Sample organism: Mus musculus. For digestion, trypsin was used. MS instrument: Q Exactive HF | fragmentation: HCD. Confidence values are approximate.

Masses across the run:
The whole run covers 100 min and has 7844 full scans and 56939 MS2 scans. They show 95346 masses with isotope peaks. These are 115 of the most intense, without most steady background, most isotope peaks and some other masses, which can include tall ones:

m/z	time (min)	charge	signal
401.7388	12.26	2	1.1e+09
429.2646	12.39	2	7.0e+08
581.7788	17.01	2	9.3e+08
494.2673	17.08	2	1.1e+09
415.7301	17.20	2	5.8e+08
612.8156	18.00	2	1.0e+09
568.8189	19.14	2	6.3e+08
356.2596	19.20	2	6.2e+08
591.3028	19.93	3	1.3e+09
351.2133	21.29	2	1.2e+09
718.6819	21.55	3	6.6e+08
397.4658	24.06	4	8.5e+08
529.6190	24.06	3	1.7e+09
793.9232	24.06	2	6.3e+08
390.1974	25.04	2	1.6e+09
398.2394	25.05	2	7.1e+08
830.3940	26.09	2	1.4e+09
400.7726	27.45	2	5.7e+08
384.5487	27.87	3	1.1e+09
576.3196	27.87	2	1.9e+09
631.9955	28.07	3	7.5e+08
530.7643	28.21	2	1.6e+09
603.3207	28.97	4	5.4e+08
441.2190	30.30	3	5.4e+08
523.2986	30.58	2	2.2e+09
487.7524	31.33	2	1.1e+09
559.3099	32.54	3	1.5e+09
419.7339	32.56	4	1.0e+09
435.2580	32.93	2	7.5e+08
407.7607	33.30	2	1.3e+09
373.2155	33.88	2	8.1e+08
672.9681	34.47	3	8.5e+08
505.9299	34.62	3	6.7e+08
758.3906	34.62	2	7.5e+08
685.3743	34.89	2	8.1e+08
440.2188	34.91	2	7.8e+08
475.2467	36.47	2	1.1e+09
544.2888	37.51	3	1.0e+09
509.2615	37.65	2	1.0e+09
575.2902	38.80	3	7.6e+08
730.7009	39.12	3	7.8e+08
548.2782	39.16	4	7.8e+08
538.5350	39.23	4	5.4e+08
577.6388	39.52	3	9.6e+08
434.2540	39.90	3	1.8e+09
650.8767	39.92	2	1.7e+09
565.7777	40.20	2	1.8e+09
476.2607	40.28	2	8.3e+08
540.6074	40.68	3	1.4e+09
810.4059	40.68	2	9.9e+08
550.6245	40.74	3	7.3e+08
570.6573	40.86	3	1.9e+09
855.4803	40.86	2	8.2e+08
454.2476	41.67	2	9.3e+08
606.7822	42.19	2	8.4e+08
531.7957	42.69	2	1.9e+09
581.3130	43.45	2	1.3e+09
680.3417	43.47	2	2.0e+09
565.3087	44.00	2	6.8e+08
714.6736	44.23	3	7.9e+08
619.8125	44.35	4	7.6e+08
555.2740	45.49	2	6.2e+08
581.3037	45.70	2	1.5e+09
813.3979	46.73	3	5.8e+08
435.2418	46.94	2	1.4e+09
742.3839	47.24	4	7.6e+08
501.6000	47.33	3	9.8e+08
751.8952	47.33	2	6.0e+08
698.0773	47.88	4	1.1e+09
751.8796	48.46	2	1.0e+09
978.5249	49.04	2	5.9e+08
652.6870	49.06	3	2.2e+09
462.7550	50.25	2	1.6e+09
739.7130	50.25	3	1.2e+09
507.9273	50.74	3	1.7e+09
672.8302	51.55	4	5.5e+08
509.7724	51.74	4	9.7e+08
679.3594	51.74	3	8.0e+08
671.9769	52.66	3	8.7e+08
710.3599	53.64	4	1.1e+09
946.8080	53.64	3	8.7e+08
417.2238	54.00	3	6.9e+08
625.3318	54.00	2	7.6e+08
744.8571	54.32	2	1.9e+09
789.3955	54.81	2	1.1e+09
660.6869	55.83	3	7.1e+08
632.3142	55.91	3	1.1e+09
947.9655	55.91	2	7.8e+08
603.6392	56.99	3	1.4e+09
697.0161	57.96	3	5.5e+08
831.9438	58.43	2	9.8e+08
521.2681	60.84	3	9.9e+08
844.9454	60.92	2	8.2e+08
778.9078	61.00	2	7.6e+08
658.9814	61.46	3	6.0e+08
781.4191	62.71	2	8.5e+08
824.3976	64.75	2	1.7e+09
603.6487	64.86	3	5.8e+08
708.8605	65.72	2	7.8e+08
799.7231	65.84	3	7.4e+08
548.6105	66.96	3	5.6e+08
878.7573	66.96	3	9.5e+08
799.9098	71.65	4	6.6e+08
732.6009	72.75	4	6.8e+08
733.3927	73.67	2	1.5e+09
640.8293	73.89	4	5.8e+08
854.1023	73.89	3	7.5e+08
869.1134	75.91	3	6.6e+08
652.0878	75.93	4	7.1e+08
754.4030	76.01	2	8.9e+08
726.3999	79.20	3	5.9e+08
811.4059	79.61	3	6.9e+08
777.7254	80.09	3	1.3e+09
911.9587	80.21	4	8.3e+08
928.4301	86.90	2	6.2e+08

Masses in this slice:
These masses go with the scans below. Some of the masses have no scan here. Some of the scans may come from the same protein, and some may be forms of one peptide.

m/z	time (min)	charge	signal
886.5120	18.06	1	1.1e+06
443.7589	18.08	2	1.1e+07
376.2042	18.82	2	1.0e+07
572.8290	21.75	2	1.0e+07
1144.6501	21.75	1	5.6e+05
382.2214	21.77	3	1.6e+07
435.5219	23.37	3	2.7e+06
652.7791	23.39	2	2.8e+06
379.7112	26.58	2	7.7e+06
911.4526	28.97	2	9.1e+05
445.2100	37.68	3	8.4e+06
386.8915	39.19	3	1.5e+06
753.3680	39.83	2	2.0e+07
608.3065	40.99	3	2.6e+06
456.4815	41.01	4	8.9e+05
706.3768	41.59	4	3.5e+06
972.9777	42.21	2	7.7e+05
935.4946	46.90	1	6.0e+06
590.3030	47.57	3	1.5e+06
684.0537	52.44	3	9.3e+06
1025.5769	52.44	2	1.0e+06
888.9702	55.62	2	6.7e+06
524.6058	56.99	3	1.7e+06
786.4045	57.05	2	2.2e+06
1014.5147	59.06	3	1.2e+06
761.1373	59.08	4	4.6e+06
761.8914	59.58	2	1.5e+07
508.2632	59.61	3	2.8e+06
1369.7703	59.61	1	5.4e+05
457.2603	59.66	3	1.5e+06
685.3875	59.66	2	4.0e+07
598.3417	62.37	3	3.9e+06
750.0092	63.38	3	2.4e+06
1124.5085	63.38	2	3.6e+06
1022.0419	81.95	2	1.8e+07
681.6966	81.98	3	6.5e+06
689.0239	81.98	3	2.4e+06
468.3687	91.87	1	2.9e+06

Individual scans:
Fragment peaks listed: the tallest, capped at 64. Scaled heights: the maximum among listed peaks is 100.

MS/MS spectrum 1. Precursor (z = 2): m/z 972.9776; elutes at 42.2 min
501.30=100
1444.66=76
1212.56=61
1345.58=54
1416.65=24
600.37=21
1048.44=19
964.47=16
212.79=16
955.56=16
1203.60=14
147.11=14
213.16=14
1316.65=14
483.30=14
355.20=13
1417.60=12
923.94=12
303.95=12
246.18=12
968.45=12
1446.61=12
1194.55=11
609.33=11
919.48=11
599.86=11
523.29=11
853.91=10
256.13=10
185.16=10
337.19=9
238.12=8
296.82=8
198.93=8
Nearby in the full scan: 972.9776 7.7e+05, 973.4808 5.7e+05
Explained peaks: 147.11 [y1], 185.16 [a2], 213.16 [b2], 238.12 [PGT-18 internal], 246.18 [y2], 256.13 [PGT internal], 355.20 [VPGT internal], 483.30 [y5-18], 501.30 [y5], 600.37 [y6], 919.48 [y9], 964.47 [parent-17^2], 1194.55 [b13], 1316.65 [y14], 1345.58 [b14], 1416.65 [a15], 1444.66 [b15]
Ranking:
#1 VLAC[+57.0215]NAGGPGEPAEVPGTVK, carrying a sodium ion in place of a proton (+21.982 Da) at an undetermined site 40%
#2 other 60%

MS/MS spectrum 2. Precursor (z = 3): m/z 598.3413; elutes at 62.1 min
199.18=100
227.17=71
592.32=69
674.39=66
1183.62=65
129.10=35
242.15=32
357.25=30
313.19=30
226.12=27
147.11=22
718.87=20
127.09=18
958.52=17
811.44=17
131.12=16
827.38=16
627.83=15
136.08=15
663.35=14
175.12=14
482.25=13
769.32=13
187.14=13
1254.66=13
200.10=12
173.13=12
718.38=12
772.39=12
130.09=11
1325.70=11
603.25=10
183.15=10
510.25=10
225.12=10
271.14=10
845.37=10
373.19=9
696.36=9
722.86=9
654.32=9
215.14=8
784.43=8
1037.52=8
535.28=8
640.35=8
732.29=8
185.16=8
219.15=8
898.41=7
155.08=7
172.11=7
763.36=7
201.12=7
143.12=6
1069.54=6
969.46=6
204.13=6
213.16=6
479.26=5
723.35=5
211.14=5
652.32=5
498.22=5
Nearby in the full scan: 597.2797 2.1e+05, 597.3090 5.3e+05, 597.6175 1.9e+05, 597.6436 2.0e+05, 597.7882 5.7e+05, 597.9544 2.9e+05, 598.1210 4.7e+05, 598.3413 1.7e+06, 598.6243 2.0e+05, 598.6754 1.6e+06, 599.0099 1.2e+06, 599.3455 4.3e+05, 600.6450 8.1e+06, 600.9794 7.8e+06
Explained peaks: 127.09 [PG-28 internal], 129.10 [y1-18], 130.09 [y1-17], 136.08 [immonium Y], 147.11 [y1], 155.08 [PG internal], 172.11 [QA-28 internal], 183.15 [PL-28 internal], 199.18 [a2], 200.10 [QA internal], 211.14 [PL internal], 226.12 [PQ internal], 227.17 [b2], 242.15 [LQ internal], 271.14 [QAA internal], 313.19 [LQA internal], 357.25 [y3], 373.19 [PQF internal], 510.25 [PQFH internal], 535.28 [y9-17^2], 592.32 [y10^2], 627.83 [y11^2], 663.35 [y12^2], 674.39 [y6], 718.87 [y13-17^2], 811.44 [y7], 958.52 [y8], 1069.54 [y9-17], 1183.62 [y10], 1254.66 [y11], 1325.70 [y12]
Ranking:
#1 LLLQAAPQFHPGYPLK 99%

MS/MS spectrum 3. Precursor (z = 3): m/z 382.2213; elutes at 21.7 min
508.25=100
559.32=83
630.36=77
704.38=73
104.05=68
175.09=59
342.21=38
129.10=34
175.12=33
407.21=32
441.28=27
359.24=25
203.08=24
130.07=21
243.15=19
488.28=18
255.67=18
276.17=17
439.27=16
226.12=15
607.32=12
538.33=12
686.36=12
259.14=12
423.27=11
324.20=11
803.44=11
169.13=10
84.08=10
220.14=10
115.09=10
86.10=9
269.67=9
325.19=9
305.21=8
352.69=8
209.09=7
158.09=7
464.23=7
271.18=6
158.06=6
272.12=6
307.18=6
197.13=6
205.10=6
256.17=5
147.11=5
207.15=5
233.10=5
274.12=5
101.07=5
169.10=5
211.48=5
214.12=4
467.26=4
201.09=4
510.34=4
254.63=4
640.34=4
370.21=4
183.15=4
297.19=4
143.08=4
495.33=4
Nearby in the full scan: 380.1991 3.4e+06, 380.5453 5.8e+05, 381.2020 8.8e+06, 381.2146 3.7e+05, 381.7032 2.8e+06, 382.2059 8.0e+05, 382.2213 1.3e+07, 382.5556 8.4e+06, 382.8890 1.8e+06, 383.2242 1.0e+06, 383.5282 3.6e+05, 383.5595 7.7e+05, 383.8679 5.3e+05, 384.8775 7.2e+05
Explained peaks: 84.08 [immonium K-17], 104.05 [immonium M], 158.09 [y1-17], 169.13 [VP-28 internal], 175.12 [y1], 197.13 [VP internal], 205.10 [TM-28 internal], 214.12 [b2], 233.10 [TM internal], 243.15 [NK internal], 254.63 [y4^2], 259.14 [y2-17], 269.67 [b5^2], 276.17 [y2], 324.20 [b3-18], 325.19 [b3-17], 342.21 [b3], 352.69 [y6^2], 407.21 [y3], 423.27 [b4-18], 439.27 [NKVP internal], 441.28 [b4], 508.25 [y4], 510.34 [a5], 538.33 [b5], 607.32 [y5], 686.36 [y6-18], 704.38 [y6], 803.44 [y7]
Ranking:
#1 VNKVPVTMTR 99%
Another precursor seems to contribute: MAAEALR [z=2] - 203.08 [b2], 274.12 [b3], 359.24 [y3], 488.28 [y4], 559.32 [y5], 630.36 [y6]

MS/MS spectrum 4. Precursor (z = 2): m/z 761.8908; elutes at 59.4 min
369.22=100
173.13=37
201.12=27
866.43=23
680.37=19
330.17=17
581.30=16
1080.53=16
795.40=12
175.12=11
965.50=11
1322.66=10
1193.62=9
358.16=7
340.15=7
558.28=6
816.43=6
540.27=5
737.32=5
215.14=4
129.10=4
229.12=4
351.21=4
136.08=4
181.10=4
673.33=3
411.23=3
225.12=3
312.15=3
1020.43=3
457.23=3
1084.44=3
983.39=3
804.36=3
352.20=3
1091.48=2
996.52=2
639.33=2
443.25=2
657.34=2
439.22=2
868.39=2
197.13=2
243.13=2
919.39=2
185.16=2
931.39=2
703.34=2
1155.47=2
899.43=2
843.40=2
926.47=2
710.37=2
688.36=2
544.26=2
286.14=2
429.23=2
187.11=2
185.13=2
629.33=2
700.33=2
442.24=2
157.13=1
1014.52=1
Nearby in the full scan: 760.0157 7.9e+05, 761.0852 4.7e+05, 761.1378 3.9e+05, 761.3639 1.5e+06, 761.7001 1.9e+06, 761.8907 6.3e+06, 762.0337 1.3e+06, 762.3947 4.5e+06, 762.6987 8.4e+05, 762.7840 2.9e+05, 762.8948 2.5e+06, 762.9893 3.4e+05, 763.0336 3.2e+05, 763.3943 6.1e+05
Explained peaks: 173.13 [a2], 175.12 [y1], 197.13 [VP internal], 201.12 [b2], 215.14 [EL-28 internal], 225.12 [EL-18 internal], 229.12 [VE internal], 243.13 [EL internal], 286.14 [DVA internal], 312.15 [b3-18], 330.17 [b3], 340.15 [ELD-18 internal], 351.21 [y3-18], 352.20 [y3-17], 358.16 [ELD internal], 369.22 [y3], 443.25 [b4], 457.23 [VELD internal], 540.27 [b5-18], 558.28 [b5], 581.30 [y5], 639.33 [b6-18], 657.34 [b6], 680.37 [y6], 710.37 [b7-18], 795.40 [y7], 843.40 [b8], 866.43 [y8], 965.50 [y9], 1080.53 [y10], 1193.62 [y11], 1322.66 [y12]
Ranking:
#1 TVELDVADVPDPPR 99%
Another precursor seems to contribute: IPSAVGYQPTLATDMGTM[+15.9949]QER [z=3] - 688.36 [b7], 737.32 [y6], 816.43 [b8], 983.39 [y8], 1014.52 [b10], 1084.44 [y9], 1155.47 [y10]

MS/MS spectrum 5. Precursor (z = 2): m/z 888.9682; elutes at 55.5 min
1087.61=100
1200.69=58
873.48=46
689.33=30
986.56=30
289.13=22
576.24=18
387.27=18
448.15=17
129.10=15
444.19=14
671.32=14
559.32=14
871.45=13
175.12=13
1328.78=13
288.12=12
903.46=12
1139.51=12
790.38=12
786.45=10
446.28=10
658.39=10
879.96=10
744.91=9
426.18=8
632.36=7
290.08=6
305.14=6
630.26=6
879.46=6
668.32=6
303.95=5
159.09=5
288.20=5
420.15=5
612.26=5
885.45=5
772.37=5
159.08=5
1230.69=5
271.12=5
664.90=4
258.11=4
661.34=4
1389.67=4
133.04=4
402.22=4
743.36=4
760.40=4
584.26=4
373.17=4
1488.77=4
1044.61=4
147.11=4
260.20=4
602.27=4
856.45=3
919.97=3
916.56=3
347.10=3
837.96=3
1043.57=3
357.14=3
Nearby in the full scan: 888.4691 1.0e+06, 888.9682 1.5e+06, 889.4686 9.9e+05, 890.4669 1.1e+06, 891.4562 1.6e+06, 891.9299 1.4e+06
Explained peaks: 133.04 [immonium C(cam)], 159.08 [b2], 175.12 [y1], 288.12 [b3], 288.20 [y2], 289.13 [C[+57.0215]K internal], 290.08 [EC[+57.0215] internal], 347.10 [GEC[+57.0215] internal], 387.27 [y3], 402.22 [C[+57.0215]KI internal], 420.15 [a4], 448.15 [b4], 559.32 [y5], 576.24 [b5], 658.39 [y6], 661.34 [a6], 664.90 [y12^2], 671.32 [b6-18], 689.33 [b6], 744.91 [y13^2], 772.37 [b7-18], 786.45 [y7], 790.38 [b7], 856.45 [y8-17], 873.48 [y8], 879.46 [parent-18^2], 879.96 [parent-17^2], 885.45 [b8-18], 903.46 [b8], 986.56 [y9], 1087.61 [y10], 1200.69 [y11], 1328.78 [y12], 1389.67 [b13]
Ranking:
#1 TGEC[+57.0215]KITLSQVGDVLR via the M+1 peak 90%

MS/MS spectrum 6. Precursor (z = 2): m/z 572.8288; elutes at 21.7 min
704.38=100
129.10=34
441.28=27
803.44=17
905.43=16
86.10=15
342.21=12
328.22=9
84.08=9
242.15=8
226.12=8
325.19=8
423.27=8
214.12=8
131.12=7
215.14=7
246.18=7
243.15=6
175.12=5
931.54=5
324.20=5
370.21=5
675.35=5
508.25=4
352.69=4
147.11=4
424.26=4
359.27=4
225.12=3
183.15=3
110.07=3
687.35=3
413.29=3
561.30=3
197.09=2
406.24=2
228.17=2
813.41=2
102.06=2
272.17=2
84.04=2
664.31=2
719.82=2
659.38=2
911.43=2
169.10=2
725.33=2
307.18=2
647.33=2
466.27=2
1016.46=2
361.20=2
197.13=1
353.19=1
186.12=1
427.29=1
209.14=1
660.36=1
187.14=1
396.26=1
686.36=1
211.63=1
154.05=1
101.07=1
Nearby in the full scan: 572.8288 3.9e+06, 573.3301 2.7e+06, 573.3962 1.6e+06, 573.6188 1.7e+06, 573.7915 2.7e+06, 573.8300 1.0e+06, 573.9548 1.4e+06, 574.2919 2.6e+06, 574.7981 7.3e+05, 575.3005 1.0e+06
Same neutral mass as scan 3, at another charge and at about the same time. Recurring here: scan 3's b2, b3, b4, y1, y6, y6^2 and y7.
Explained peaks: 84.08 [immonium K-17], 175.12 [y1], 186.12 [a2], 197.09 [b2-17], 197.13 [VP internal], 214.12 [b2], 228.17 [KV internal], 243.15 [NK internal], 324.20 [b3-18], 325.19 [b3-17], 342.21 [b3], 352.69 [y6^2], 413.29 [a4], 423.27 [b4-18], 441.28 [b4], 466.27 [y8^2], 687.35 [y6-17], 704.38 [y6], 803.44 [y7], 931.54 [y8]
Ranking:
#1 VNKVPVTMTR 99%

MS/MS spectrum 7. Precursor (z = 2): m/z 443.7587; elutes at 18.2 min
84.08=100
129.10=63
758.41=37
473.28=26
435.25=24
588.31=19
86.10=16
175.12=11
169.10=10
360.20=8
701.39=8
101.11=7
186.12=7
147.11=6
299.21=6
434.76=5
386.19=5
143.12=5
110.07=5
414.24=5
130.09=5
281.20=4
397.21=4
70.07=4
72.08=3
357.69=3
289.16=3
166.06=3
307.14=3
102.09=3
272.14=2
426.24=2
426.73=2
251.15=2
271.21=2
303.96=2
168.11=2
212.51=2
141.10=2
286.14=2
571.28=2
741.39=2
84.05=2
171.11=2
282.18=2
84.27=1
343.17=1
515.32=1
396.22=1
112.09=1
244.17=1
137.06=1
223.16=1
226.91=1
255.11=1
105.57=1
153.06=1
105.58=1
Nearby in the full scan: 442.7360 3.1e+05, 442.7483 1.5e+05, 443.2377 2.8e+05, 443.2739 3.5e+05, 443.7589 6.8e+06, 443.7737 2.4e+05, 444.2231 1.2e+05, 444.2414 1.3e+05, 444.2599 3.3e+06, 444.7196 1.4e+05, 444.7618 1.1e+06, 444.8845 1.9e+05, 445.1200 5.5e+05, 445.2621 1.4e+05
Explained peaks: 84.08 [immonium K-17], 86.10 [immonium L/I], 101.11 [a1], 112.09 [immonium R-17], 143.12 [GI-28 internal], 168.11 [b2-18], 169.10 [b2-17], 171.11 [GI internal], 175.12 [y1], 186.12 [b2], 271.21 [a3], 272.14 [y2-17], 281.20 [b3-18], 282.18 [b3-17], 286.14 [GID internal], 289.16 [y2], 299.21 [b3], 343.17 [y3-17], 360.20 [y3], 396.22 [b4-18], 397.21 [b4-17], 414.24 [b4], 434.76 [parent-18^2], 435.25 [parent-17^2], 473.28 [y4], 571.28 [y5-17], 588.31 [y5], 701.39 [y6], 741.39 [y7-17], 758.41 [y7]
Ranking:
#1 KGIDLANR 99%

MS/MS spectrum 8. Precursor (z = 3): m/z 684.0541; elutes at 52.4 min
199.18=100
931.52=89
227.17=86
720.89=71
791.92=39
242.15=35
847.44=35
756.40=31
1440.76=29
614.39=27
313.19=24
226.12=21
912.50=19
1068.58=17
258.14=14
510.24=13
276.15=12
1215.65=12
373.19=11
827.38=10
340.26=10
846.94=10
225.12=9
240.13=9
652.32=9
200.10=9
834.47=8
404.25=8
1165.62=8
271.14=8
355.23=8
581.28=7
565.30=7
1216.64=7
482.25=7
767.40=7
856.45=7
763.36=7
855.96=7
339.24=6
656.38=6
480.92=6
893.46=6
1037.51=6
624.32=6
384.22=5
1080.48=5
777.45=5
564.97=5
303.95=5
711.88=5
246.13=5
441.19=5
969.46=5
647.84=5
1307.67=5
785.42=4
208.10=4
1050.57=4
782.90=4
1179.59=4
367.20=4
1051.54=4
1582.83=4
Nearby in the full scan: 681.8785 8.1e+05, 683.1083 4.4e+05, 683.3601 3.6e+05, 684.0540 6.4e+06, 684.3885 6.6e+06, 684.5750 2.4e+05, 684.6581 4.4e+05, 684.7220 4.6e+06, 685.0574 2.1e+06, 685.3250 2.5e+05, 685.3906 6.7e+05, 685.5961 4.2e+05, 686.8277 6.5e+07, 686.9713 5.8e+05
Compared with scan 2, the neutral mass is about 257.14 Da heavier. The peaks in common include that scan's b2. Shifted by that mass: that scan's y1 to 404.25 (y3 here), y3 to 614.39 (y5 here), y6 to 931.52 (y8 here), y7 to 1068.58 (y9 here), y8 to 1215.65 (y10 here).
Explained peaks: 199.18 [a2], 200.10 [QA internal], 226.12 [PQ internal], 227.17 [b2], 240.13 [AAP internal], 242.15 [LQ internal], 258.14 [y2-18], 271.14 [QAA internal], 276.15 [y2], 313.19 [LQA internal], 339.24 [PLK internal], 340.26 [b3], 355.23 [LLQ internal], 373.19 [PQF internal], 384.22 [LQAA internal], 404.25 [y3], 510.24 [PQFH internal], 614.39 [y5], 656.38 [PGYPLK internal], 711.88 [y12-18^2], 720.89 [y12^2], 756.40 [y13^2], 777.45 [y6], 791.92 [y14^2], 834.47 [y7], 846.94 [y15-18^2], 847.44 [y15-17^2], 855.96 [y15^2], 912.50 [y16^2], 931.52 [y8], 1050.57 [y9-18], 1068.58 [y9], 1215.65 [y10], 1440.76 [y12], 1582.83 [y14]
Ranking:
#1 LLLQAAPQFHPGYPLKEK 99%

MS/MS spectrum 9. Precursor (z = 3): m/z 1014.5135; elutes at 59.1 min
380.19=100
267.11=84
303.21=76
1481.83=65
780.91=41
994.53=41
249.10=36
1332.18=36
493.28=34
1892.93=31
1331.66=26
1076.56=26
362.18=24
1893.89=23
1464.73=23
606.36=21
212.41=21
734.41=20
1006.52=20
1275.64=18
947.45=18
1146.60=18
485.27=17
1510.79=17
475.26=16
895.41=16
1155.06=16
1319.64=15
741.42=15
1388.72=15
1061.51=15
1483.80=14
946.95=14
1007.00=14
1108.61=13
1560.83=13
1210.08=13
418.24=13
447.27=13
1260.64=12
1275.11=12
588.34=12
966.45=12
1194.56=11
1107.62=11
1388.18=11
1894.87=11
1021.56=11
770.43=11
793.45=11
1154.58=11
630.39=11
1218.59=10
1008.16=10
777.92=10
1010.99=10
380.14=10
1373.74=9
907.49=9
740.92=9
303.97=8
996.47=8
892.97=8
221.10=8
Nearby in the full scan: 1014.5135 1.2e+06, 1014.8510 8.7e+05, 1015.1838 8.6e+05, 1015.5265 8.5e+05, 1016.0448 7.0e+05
Explained peaks: 249.10 [b2-18], 267.11 [b2], 303.21 [y2], 362.18 [b3-18], 380.19 [b3], 418.24 [y3], 475.26 [b4-18], 493.28 [b4], 588.34 [b5-18], 606.36 [b5], 630.39 [y5], 734.41 [b6], 793.45 [y6], 907.49 [y7], 946.95 [y17^2], 994.53 [y8], 1010.99 [y18^2], 1021.56 [b8], 1061.51 [y19^2], 1107.62 [y9], 1154.58 [y20^2], 1210.08 [y21-17^2], 1218.59 [y21^2], 1275.11 [y22^2], 1331.66 [y23^2], 1464.73 [y13], 1892.93 [y17]
Ranking:
#1 EHIIIQWTKPESDGGNEISNYLVDKR 99%

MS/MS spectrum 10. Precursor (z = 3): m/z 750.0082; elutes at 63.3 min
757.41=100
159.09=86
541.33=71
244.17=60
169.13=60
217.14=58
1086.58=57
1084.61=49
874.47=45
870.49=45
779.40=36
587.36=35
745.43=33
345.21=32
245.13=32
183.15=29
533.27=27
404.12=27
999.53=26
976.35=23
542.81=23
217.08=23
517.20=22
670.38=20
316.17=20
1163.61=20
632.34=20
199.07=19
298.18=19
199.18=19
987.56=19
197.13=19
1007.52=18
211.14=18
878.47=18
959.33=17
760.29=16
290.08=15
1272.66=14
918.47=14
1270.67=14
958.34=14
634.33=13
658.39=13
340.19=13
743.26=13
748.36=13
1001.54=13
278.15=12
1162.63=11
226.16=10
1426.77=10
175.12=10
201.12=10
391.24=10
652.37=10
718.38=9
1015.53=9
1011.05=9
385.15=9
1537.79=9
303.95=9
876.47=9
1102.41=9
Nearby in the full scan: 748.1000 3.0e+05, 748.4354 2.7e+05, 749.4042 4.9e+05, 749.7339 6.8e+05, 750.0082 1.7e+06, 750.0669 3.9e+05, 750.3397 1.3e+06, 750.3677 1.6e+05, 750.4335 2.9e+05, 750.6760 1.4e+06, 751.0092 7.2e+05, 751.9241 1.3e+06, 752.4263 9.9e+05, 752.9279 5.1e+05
Explained peaks: 159.09 [immonium W], 169.13 [PV-28 internal], 197.13 [PV internal], 199.07 [ES-18 internal], 201.12 [IS internal], 217.08 [ES internal], 226.16 [y2-18], 244.17 [y2], 290.08 [b2], 298.18 [PVT internal], 345.21 [y3], 404.12 [b3], 517.20 [b4], 541.33 [y5], 652.37 [y6-18], 670.38 [y6], 743.26 [b7-17], 757.41 [y7], 760.29 [b7], 870.49 [y8], 959.33 [b9-17], 999.53 [y9], 1086.58 [y10], 1272.66 [y11]
Ranking:
#1 C[+57.0215]ENLGGESEWSEISEPVTPK 99%
Another precursor seems to contribute: LIKVEKPLYGVEVFVGETAR [z=3] - 175.12 [y1], 533.27 [y5], 632.34 [y6], 779.40 [y7], 878.47 [y8], 1007.52 [y9], 1163.61 [y11]

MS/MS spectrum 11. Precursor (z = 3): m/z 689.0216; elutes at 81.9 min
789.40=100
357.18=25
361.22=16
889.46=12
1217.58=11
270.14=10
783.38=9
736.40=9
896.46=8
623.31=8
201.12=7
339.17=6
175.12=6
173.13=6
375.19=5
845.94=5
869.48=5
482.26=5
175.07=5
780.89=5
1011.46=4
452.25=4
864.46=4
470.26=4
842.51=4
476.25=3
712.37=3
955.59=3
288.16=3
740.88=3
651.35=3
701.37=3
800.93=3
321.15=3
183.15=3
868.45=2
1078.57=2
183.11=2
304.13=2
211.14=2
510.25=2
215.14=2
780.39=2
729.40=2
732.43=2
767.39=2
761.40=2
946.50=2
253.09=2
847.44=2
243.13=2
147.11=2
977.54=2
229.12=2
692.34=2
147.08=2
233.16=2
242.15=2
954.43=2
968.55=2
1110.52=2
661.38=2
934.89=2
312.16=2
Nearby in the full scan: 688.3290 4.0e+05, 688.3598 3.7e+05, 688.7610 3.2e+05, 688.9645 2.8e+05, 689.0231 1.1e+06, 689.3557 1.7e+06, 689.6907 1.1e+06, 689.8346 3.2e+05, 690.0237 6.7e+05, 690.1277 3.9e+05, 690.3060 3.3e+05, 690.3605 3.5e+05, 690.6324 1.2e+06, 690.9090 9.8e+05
Explained peaks: 147.08 [a2], 173.13 [SI-28 internal], 175.07 [b2], 175.12 [y1], 183.11 [SI-18 internal], 183.15 [IP-28 internal], 201.12 [SI internal], 211.14 [IP internal], 215.14 [TL internal], 242.15 [LQ internal], 270.14 [b3-18], 288.16 [b3], 357.18 [b4-18], 361.22 [y3], 375.19 [b4], 470.26 [b5-18], 476.25 [y4], 623.31 [y5], 712.37 [y12^2], 736.40 [y6], 740.88 [y13^2], 780.39 [y14-18^2], 780.89 [y14-17^2], 789.40 [y14^2], 845.94 [y15^2], 847.44 [y7-17], 864.46 [y7], 889.46 [y16^2], 977.54 [y8]
Ranking:
#1 SSISIPGPPETLQIFDVSR and a sodium ion in place of a proton (+21.982 Da), position not fixed by the fragments 90%

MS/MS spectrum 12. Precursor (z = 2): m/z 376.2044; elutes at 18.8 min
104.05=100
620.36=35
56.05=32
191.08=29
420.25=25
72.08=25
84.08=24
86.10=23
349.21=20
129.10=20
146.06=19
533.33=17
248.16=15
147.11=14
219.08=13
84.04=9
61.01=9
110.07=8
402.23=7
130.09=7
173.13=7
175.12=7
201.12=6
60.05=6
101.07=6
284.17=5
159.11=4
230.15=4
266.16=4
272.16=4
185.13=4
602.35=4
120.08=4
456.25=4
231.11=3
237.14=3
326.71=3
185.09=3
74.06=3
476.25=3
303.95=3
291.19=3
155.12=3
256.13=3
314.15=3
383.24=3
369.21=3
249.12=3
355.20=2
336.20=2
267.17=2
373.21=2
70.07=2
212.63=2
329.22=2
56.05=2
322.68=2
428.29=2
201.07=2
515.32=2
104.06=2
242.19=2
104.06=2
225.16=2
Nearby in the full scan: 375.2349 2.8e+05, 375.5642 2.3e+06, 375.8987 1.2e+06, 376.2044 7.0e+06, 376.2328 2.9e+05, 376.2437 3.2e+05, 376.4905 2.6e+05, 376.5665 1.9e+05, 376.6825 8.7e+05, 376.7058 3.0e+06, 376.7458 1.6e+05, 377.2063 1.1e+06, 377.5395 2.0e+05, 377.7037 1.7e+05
Explained peaks: 60.05 [immonium S], 74.06 [immonium T], 84.08 [immonium K-17], 86.10 [immonium L/I], 104.05 [immonium M], 129.10 [y1-18], 130.09 [y1-17], 147.11 [y1], 173.13 [SI-28 internal], 185.13 [IA internal], 191.08 [a2], 201.07 [b2-18], 201.12 [SI internal], 219.08 [b2], 230.15 [y2-18], 248.16 [y2], 267.17 [y5^2], 272.16 [SIA internal], 314.15 [b3-18], 349.21 [y3], 373.21 [SIAT internal], 402.23 [y4-18], 420.25 [y4], 515.32 [y5-18], 533.33 [y5], 602.35 [y6-18], 620.36 [y6]
Ranking:
#1 MSIATTK 99%

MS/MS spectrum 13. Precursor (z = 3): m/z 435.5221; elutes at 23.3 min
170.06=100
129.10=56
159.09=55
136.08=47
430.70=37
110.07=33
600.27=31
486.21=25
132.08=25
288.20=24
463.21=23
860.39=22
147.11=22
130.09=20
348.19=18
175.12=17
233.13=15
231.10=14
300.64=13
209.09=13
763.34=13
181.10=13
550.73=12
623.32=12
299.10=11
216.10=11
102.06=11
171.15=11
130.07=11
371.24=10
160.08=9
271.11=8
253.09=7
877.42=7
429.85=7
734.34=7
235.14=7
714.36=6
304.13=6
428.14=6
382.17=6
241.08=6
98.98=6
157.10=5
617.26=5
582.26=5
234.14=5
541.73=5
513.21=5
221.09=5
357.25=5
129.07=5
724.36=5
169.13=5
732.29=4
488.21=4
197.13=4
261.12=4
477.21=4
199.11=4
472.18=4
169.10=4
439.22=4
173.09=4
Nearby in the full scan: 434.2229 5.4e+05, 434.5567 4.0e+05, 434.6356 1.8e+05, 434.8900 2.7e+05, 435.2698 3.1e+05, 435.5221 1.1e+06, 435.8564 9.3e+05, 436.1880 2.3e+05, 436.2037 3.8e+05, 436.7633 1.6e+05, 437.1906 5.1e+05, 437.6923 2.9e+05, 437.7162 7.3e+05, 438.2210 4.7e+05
Explained peaks: 102.06 [immonium E], 110.07 [immonium H], 129.10 [y1-18], 130.09 [y1-17], 136.08 [immonium Y], 147.11 [y1], 159.09 [immonium W], 233.13 [PY-28 internal], 234.14 [y2], 253.09 [HD internal], 261.12 [PY internal], 300.64 [y6^2], 348.19 [y4], 382.17 [y7^2], 429.85 [parent-17^3], 430.70 [y8^2], 463.21 [y5], 486.21 [y9-18^2], 513.21 [PYHD internal], 550.73 [y10-18^2], 582.26 [y6-18], 600.27 [y6], 763.34 [y7], 860.39 [y8]
Ranking:
#1 WEEPYHDGGSK 99%

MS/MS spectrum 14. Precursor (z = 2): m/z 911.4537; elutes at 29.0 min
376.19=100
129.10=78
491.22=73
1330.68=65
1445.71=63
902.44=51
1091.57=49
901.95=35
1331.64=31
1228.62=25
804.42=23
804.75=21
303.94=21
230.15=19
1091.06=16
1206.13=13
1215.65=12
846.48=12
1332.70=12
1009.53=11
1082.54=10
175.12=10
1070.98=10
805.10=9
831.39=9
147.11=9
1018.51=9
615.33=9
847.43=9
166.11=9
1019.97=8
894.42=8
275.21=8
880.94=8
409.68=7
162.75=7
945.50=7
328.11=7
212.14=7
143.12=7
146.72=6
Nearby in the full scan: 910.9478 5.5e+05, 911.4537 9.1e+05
Explained peaks: 175.12 [y1], 376.19 [y4], 491.22 [y5], 831.39 [y8], 901.95 [parent-18^2], 902.44 [parent-17^2], 1215.65 [b11], 1330.68 [b12], 1445.71 [b13]
Ranking:
#1 SSVSLSWSRPKDDGGSR via the M+1 peak 70%
#2 other 30%

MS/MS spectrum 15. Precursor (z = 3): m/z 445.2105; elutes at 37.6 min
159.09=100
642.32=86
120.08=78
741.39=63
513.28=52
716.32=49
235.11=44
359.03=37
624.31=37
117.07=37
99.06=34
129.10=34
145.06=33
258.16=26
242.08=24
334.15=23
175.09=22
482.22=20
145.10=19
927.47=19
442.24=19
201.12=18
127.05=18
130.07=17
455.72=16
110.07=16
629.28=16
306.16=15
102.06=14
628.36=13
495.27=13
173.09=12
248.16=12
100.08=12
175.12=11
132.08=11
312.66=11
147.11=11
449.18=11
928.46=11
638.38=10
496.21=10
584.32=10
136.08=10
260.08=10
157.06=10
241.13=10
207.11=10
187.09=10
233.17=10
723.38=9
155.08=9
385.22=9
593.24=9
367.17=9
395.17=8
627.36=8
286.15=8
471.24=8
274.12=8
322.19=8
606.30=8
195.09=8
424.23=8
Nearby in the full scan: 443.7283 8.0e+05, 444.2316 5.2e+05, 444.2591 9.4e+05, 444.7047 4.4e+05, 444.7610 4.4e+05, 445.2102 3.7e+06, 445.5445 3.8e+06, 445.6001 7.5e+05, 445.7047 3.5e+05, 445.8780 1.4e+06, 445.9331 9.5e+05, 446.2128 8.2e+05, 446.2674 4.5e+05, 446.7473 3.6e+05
Explained peaks: 102.06 [immonium E], 110.07 [immonium H], 117.07 [a2], 120.08 [immonium F], 127.05 [b2-18], 129.10 [y1-18], 145.06 [b2], 147.11 [y1], 159.09 [immonium W], 195.09 [GH internal], 242.08 [b3-18], 248.16 [y2], 258.16 [WV-28 internal], 260.08 [b3], 286.15 [WV internal], 306.16 [FW-28 internal], 312.66 [y6-18^2], 334.15 [FW internal], 367.17 [AGHT internal], 385.22 [y3], 395.17 [EAGH internal], 424.23 [y4-18], 442.24 [y4], 449.18 [DFW internal], 455.72 [y8-17^2], 495.27 [y5-18], 513.28 [y5], 593.24 [b5], 624.31 [y6-18], 642.32 [y6], 723.38 [y7-18], 741.39 [y7], 927.47 [y8]
Ranking:
#1 GSDFWVEAGHTK 99%

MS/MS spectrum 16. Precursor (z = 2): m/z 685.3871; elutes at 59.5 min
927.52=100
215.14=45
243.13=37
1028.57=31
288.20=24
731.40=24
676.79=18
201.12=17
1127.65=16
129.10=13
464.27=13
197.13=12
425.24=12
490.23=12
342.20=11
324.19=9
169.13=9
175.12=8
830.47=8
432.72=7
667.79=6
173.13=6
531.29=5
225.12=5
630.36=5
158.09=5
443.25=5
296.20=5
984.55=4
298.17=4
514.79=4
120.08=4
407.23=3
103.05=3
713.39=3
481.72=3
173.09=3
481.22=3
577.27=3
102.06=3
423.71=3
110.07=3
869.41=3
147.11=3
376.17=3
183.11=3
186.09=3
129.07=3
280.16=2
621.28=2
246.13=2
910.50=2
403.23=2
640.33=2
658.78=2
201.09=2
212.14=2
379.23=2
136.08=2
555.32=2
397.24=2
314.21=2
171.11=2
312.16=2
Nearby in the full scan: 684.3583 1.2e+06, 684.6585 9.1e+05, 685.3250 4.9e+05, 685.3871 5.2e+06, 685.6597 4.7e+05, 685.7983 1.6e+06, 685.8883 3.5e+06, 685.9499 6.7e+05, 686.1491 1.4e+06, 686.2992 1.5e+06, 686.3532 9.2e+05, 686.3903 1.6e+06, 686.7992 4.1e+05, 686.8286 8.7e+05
Explained peaks: 102.06 [a1], 158.09 [y1-17], 169.13 [PV-28 internal], 173.13 [VT-28 internal], 175.12 [y1], 183.11 [VT-18 internal], 197.13 [PV internal], 201.12 [VT internal], 215.14 [a2], 225.12 [b2-18], 243.13 [b2], 280.16 [VTP-18 internal], 288.20 [y2], 298.17 [VTP internal], 314.21 [a3], 324.19 [b3-18], 342.20 [b3], 397.24 [VTPV internal], 403.23 [y3], 407.23 [y7-17^2], 425.24 [b4-18], 443.25 [b4], 464.27 [y8^2], 514.79 [y9^2], 531.29 [y4], 555.32 [y10-18^2], 630.36 [y5], 640.33 [PVTVQD internal], 713.39 [y6-18], 731.40 [y6], 830.47 [y7], 910.50 [y8-17], 927.52 [y8], 1028.57 [y9], 1127.65 [y10]
Ranking:
#1 EIVTPVTVQDLR 99%

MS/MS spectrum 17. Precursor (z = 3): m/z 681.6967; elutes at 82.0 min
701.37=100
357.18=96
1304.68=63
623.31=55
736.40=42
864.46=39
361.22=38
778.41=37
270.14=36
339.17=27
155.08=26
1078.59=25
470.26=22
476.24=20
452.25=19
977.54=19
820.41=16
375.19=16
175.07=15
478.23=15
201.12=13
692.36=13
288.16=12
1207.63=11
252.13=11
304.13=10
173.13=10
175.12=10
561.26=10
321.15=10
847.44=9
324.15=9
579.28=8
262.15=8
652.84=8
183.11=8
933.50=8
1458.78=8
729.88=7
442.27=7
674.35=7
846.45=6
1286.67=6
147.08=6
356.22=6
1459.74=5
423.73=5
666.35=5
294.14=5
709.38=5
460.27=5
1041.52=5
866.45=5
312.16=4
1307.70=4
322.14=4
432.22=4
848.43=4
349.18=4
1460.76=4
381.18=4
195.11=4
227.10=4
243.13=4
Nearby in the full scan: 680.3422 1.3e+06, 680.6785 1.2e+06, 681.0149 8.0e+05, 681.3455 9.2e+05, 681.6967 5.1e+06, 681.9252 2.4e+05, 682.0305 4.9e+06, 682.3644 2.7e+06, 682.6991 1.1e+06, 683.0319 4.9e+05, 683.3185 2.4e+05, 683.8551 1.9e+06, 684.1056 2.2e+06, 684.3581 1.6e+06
Compared with scan 11, the neutral mass is about 21.97 Da lighter. Recurring here: that scan's b4, y1, y3, y4, y5, y6, y7 and y8. Shifted by that mass, divided by the ion's charge: that scan's y12^2 to 701.37, y13^2 to 729.88, y14^2 to 778.41.
Explained peaks: 147.08 [a2], 155.08 [PG internal], 173.13 [SI-28 internal], 175.07 [b2], 175.12 [y1], 183.11 [SI-18 internal], 195.11 [PP internal], 201.12 [SI internal], 227.10 [PE internal], 252.13 [PGP internal], 262.15 [y2], 270.14 [b3-18], 288.16 [b3], 324.15 [PPE internal], 349.18 [PGPP internal], 357.18 [b4-18], 361.22 [y3], 375.19 [b4], 381.18 [GPPE internal], 423.73 [y7-18^2], 470.26 [b5-18], 476.24 [y4], 478.23 [PGPPE internal], 623.31 [y5], 652.84 [y11^2], 666.35 [PPETLQ internal], 692.36 [y12-18^2], 701.37 [y12^2], 729.88 [y13^2], 736.40 [y6], 778.41 [y14^2], 846.45 [y7-18], 847.44 [y7-17], 864.46 [y7], 977.54 [y8], 1078.59 [y9], 1207.63 [y10], 1286.67 [y11-18], 1304.68 [y11], 1307.70 [b13]
Ranking:
#1 SSISIPGPPETLQIFDVSR 99%

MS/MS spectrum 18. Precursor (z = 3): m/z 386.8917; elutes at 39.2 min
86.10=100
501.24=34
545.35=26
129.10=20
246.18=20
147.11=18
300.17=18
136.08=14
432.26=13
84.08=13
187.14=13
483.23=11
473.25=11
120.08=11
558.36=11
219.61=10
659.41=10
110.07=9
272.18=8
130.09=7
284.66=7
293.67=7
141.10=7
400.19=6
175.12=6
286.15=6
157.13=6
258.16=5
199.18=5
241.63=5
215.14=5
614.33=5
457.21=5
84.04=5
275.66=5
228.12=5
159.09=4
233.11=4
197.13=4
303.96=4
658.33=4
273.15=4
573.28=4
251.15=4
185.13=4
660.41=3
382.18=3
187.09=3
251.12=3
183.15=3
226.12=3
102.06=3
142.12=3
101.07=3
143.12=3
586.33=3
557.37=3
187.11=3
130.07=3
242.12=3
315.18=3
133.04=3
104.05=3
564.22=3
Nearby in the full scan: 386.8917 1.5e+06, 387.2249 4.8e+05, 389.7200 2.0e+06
Explained peaks: 84.04 [immonium E-18], 84.08 [immonium K-17], 86.10 [immonium L/I], 102.06 [a1], 129.10 [y1-18], 130.09 [y1-17], 147.11 [y1], 159.09 [immonium W], 187.14 [TI-28 internal], 197.13 [TI-18 internal], 215.14 [TI internal], 242.12 [b4-18^2], 246.18 [y2], 251.12 [b4^2], 272.18 [LW-28 internal], 286.15 [b2], 300.17 [LW internal], 382.18 [b3-18], 400.19 [b3], 432.26 [y3], 473.25 [a4], 483.23 [b4-18], 501.24 [b4], 545.35 [y4], 586.33 [a5], 614.33 [b5]
Ranking:
#1 ERNTILWVK 99%

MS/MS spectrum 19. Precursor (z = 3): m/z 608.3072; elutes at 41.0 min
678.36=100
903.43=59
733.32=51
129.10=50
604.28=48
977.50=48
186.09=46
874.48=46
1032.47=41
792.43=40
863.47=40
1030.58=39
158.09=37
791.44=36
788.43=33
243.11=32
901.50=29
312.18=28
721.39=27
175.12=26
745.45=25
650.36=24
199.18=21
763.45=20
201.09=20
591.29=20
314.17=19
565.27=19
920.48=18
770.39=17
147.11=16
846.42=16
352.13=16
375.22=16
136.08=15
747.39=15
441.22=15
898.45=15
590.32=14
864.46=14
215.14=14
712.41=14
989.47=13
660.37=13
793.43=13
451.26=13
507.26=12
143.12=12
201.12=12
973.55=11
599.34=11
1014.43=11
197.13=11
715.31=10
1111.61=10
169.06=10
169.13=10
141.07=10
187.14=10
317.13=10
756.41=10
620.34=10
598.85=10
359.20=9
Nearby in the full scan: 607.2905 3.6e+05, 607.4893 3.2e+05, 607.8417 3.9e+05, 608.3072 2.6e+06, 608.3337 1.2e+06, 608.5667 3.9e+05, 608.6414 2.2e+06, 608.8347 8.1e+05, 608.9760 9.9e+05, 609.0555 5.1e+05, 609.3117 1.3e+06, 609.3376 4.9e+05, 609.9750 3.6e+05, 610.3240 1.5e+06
Explained peaks: 136.08 [immonium Y], 158.09 [y1-17], 175.12 [y1], 312.18 [y2], 441.22 [y3], 565.27 [b5], 604.28 [y4], 650.36 [a6], 678.36 [b6], 715.31 [y5-18], 733.32 [y5], 763.45 [a7], 791.44 [b7], 846.42 [y6], 903.43 [y7], 920.48 [b8], 977.50 [b9], 1032.47 [y8]
Ranking:
#1 YRSTGLIEGLEYEHR 99%
Another precursor seems to contribute: NAGVEGSLIVEK [z=2] - 147.11 [y1], 186.09 [b2], 243.11 [b3], 375.22 [y3], 745.45 [y7], 874.48 [y8], 973.55 [y9], 1030.58 [y10]

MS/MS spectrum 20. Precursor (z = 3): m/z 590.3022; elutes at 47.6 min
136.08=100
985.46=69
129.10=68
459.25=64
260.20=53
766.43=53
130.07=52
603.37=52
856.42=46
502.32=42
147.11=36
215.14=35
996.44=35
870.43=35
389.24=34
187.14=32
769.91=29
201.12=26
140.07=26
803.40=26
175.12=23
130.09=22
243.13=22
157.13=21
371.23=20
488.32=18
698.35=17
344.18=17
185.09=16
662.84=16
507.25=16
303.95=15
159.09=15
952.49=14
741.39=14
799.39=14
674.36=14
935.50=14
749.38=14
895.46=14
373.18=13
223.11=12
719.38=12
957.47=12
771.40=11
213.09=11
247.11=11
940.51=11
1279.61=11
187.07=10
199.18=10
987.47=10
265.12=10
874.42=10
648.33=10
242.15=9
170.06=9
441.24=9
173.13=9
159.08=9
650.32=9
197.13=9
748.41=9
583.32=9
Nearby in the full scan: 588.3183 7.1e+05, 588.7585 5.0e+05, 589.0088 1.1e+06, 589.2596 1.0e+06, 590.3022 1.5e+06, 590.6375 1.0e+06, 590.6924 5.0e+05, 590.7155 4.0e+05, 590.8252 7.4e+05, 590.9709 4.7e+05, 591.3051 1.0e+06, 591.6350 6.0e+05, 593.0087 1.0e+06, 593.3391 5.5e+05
Explained peaks: 129.10 [y1-18], 130.09 [y1-17], 136.08 [immonium Y], 147.11 [y1], 159.08 [TG internal], 187.07 [GE internal], 187.14 [TI-28 internal], 197.13 [TI-18 internal], 213.09 [b2-18], 215.14 [TI internal], 243.13 [LE internal], 247.11 [YT-18 internal], 260.20 [y2], 265.12 [YT internal], 371.23 [y3-18], 373.18 [RDT internal], 389.24 [y3], 502.32 [y4], 583.32 [b5-18], 603.37 [y5], 662.84 [y11^2], 698.35 [b6-18], 719.38 [y12^2], 748.41 [y6-18], 766.43 [y6], 769.91 [y13^2], 799.39 [b7-18], 803.40 [b14-17^2], 856.42 [b8-18], 874.42 [b8], 952.49 [y8], 985.46 [b9-18]
Ranking:
#1 ETTIRDTGEYTLELK 99%

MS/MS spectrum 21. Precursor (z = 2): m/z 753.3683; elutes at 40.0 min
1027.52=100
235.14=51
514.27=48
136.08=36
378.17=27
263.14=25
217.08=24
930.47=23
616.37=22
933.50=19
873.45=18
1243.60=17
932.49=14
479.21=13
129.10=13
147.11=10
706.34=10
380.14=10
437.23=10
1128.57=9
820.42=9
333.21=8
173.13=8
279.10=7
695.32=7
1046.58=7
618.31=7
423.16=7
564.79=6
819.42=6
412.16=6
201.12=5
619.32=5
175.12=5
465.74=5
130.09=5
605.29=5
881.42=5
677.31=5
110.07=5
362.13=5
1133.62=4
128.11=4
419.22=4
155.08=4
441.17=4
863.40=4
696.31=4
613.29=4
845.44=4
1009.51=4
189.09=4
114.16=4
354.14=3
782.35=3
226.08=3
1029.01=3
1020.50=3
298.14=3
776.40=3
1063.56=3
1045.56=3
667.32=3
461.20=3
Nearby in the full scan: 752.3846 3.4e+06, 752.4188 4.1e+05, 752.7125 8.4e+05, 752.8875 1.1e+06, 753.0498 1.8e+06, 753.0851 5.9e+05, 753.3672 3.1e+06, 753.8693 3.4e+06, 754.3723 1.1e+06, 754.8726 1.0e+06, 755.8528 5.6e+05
Explained peaks: 129.10 [y1-18], 130.09 [y1-17], 136.08 [immonium Y], 147.11 [y1], 155.08 [PG internal], 189.09 [DT-28 internal], 217.08 [DT internal], 235.14 [a2], 263.14 [b2], 279.10 [YD internal], 333.21 [y3], 362.13 [YDT-18 internal], 378.17 [b3], 380.14 [YDT internal], 412.16 [PGPC[+57.0215] internal], 437.23 [y8^2], 461.20 [b4-18], 465.74 [y9^2], 479.21 [b4], 514.27 [y10^2], 564.79 [y11^2], 613.29 [y12-18^2], 616.37 [y6], 695.32 [y13-17^2], 776.40 [y7], 873.45 [y8], 930.47 [y9], 1009.51 [y10-18], 1027.52 [y10], 1128.57 [y11], 1243.60 [y12]
Ranking:
#1 VYDTPGPC[+57.0215]PSVSVK 99%

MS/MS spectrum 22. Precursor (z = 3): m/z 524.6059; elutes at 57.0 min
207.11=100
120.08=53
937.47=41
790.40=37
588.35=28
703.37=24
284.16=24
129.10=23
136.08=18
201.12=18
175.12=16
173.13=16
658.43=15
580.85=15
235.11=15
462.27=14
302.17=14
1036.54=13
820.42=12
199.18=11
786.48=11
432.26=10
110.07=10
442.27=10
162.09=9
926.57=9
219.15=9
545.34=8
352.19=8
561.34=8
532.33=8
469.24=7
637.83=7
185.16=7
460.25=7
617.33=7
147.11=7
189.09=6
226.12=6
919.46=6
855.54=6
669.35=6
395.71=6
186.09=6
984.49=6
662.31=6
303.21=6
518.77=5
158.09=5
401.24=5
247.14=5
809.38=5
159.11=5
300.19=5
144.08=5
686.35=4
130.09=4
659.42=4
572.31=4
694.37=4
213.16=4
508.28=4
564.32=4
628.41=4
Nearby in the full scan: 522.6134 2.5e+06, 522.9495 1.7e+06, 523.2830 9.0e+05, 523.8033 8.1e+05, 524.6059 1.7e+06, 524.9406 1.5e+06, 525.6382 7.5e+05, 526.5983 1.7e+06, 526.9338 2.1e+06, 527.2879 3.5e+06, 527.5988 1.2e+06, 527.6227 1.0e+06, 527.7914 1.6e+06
Explained peaks: 120.08 [immonium F], 129.10 [y1-18], 130.09 [y1-17], 147.11 [y1], 173.13 [SL-28 internal], 185.16 [LV-28 internal], 189.09 [TS internal], 201.12 [SL internal], 207.11 [a2], 213.16 [LV internal], 219.15 [VF-28 internal], 235.11 [b2], 247.14 [VF internal], 284.16 [TSL-18 internal], 300.19 [SLV internal], 302.17 [TSL internal], 303.21 [y2], 352.19 [y6^2], 395.71 [y7^2], 401.24 [TSLV internal], 432.26 [y3], 469.24 [y8^2], 518.77 [y9^2], 588.35 [y5], 617.33 [b6-18], 669.35 [y12^2], 686.35 [y6-17], 703.37 [y6], 790.40 [y7], 919.46 [y8-18], 937.47 [y8], 1036.54 [y9]
Ranking:
#1 SFTSLVFSN[+0.9840]GVERK 99%

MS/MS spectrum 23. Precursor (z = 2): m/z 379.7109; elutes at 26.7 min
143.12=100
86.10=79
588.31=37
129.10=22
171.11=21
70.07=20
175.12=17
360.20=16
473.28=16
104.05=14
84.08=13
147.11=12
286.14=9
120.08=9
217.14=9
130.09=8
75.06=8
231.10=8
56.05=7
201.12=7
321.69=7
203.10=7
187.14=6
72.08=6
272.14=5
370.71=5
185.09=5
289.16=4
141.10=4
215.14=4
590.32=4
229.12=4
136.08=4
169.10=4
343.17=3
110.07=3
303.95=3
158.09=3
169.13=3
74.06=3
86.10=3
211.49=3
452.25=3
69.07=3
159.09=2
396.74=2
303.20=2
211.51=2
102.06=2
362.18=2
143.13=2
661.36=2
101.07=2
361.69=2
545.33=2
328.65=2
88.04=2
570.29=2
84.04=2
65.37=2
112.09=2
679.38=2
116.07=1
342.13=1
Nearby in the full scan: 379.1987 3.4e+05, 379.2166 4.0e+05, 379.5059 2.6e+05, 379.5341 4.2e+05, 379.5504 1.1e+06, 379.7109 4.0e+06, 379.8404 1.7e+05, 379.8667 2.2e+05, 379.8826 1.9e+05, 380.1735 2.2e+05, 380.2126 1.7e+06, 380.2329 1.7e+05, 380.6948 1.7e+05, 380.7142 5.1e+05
Relative to scan 7, this peptide measures about 128.10 Da lighter. Recurring here: scan 7's y1, y2, y3, y4 and y5. Shifted by that mass: that scan's b3 to 171.11 (b2 here), b4 to 286.14 (b3 here).
Explained peaks: 86.10 [immonium L/I], 88.04 [immonium D], 112.09 [immonium R-17], 143.12 [a2], 158.09 [y1-17], 171.11 [b2], 175.12 [y1], 201.12 [ID-28 internal], 229.12 [ID internal], 272.14 [y2-17], 286.14 [b3], 289.16 [y2], 343.17 [y3-17], 360.20 [y3], 370.71 [parent-18^2], 452.25 [b5-18], 473.28 [y4], 570.29 [y5-18], 588.31 [y5]
Ranking:
#1 GIDLANR 99%

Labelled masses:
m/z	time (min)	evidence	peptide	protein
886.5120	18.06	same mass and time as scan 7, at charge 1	KGIDLANR	Ttn
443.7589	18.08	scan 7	KGIDLANR	Ttn
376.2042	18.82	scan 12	MSIATTK	Ttn
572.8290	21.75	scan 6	VNKVPVTMTR	Ttn
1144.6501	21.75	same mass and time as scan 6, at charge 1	VNKVPVTMTR	Ttn
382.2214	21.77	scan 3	VNKVPVTMTR	Ttn
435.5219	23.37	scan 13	WEEPYHDGGSK	Ttn
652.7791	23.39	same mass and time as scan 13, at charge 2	WEEPYHDGGSK	Ttn
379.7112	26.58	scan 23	GIDLANR	Ttn
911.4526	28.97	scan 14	SSVSLSWSRPKDDGGSR via the M+1 peak (uncertain)	Ttn, if the peptide is right
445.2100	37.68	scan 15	GSDFWVEAGHTK	Ttn
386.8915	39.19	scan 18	ERNTILWVK	Ttn
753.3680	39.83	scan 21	VYDTPGPC[+57.0215]PSVSVK	Ttn
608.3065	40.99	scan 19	YRSTGLIEGLEYEHR	Ttn
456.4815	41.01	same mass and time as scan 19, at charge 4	YRSTGLIEGLEYEHR	Ttn
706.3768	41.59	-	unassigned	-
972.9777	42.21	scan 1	VLAC[+57.0215]NAGGPGEPAEVPGTVK plus a sodium ion in place of a proton (+21.982 Da), site not determined (only a guess)	Ttn, if the peptide is right
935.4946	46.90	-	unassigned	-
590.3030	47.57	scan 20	ETTIRDTGEYTLELK	Ttn
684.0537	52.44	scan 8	LLLQAAPQFHPGYPLKEK	Ttn
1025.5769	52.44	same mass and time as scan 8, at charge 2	LLLQAAPQFHPGYPLKEK	Ttn
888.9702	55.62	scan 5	TGEC[+57.0215]KITLSQVGDVLR via the M+1 peak	Myl1
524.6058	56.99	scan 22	SFTSLVFSN[+0.9840]GVERK	Ttn
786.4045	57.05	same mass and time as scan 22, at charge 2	SFTSLVFSN[+0.9840]GVERK	Ttn
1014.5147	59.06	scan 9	EHIIIQWTKPESDGGNEISNYLVDKR	Ttn
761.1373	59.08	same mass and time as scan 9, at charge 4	EHIIIQWTKPESDGGNEISNYLVDKR	Ttn
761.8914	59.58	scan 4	TVELDVADVPDPPR	Ttn
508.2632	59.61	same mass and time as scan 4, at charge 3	TVELDVADVPDPPR	Ttn
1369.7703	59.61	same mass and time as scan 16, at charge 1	EIVTPVTVQDLR	Ttn
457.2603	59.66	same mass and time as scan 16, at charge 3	EIVTPVTVQDLR	Ttn
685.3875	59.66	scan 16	EIVTPVTVQDLR	Ttn
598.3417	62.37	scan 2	LLLQAAPQFHPGYPLK	Ttn
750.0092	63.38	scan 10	C[+57.0215]ENLGGESEWSEISEPVTPK	Ttn
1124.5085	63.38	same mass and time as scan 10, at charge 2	C[+57.0215]ENLGGESEWSEISEPVTPK	Ttn
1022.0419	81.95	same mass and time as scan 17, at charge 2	SSISIPGPPETLQIFDVSR	Ttn
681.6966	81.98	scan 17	SSISIPGPPETLQIFDVSR	Ttn
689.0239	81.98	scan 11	SSISIPGPPETLQIFDVSR with a sodium ion in place of a proton (+21.982 Da) (unlocalised)	Ttn
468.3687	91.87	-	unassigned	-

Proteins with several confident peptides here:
- Scans 2, 3, 4, 6, 7, 8, 9, 10, 11, 12, 13, 15, 16, 17, 18, 19, 20, 21, 22 and 23: 18 peptides of Titin (Ttn, A2ASS6). These scans cover residues 30377-30388, 30483-30489, 30650-30660, 30670-30678, 31043-31068, 31272-31279, 31323-31336, 31511-31522, 31589-31603, 31716-31734, 31770-31794, 32409-32426, 32690-32709, 32870-32883 and 32902-32915 of its 35213 residues. Scans 1 and 14 may belong here too.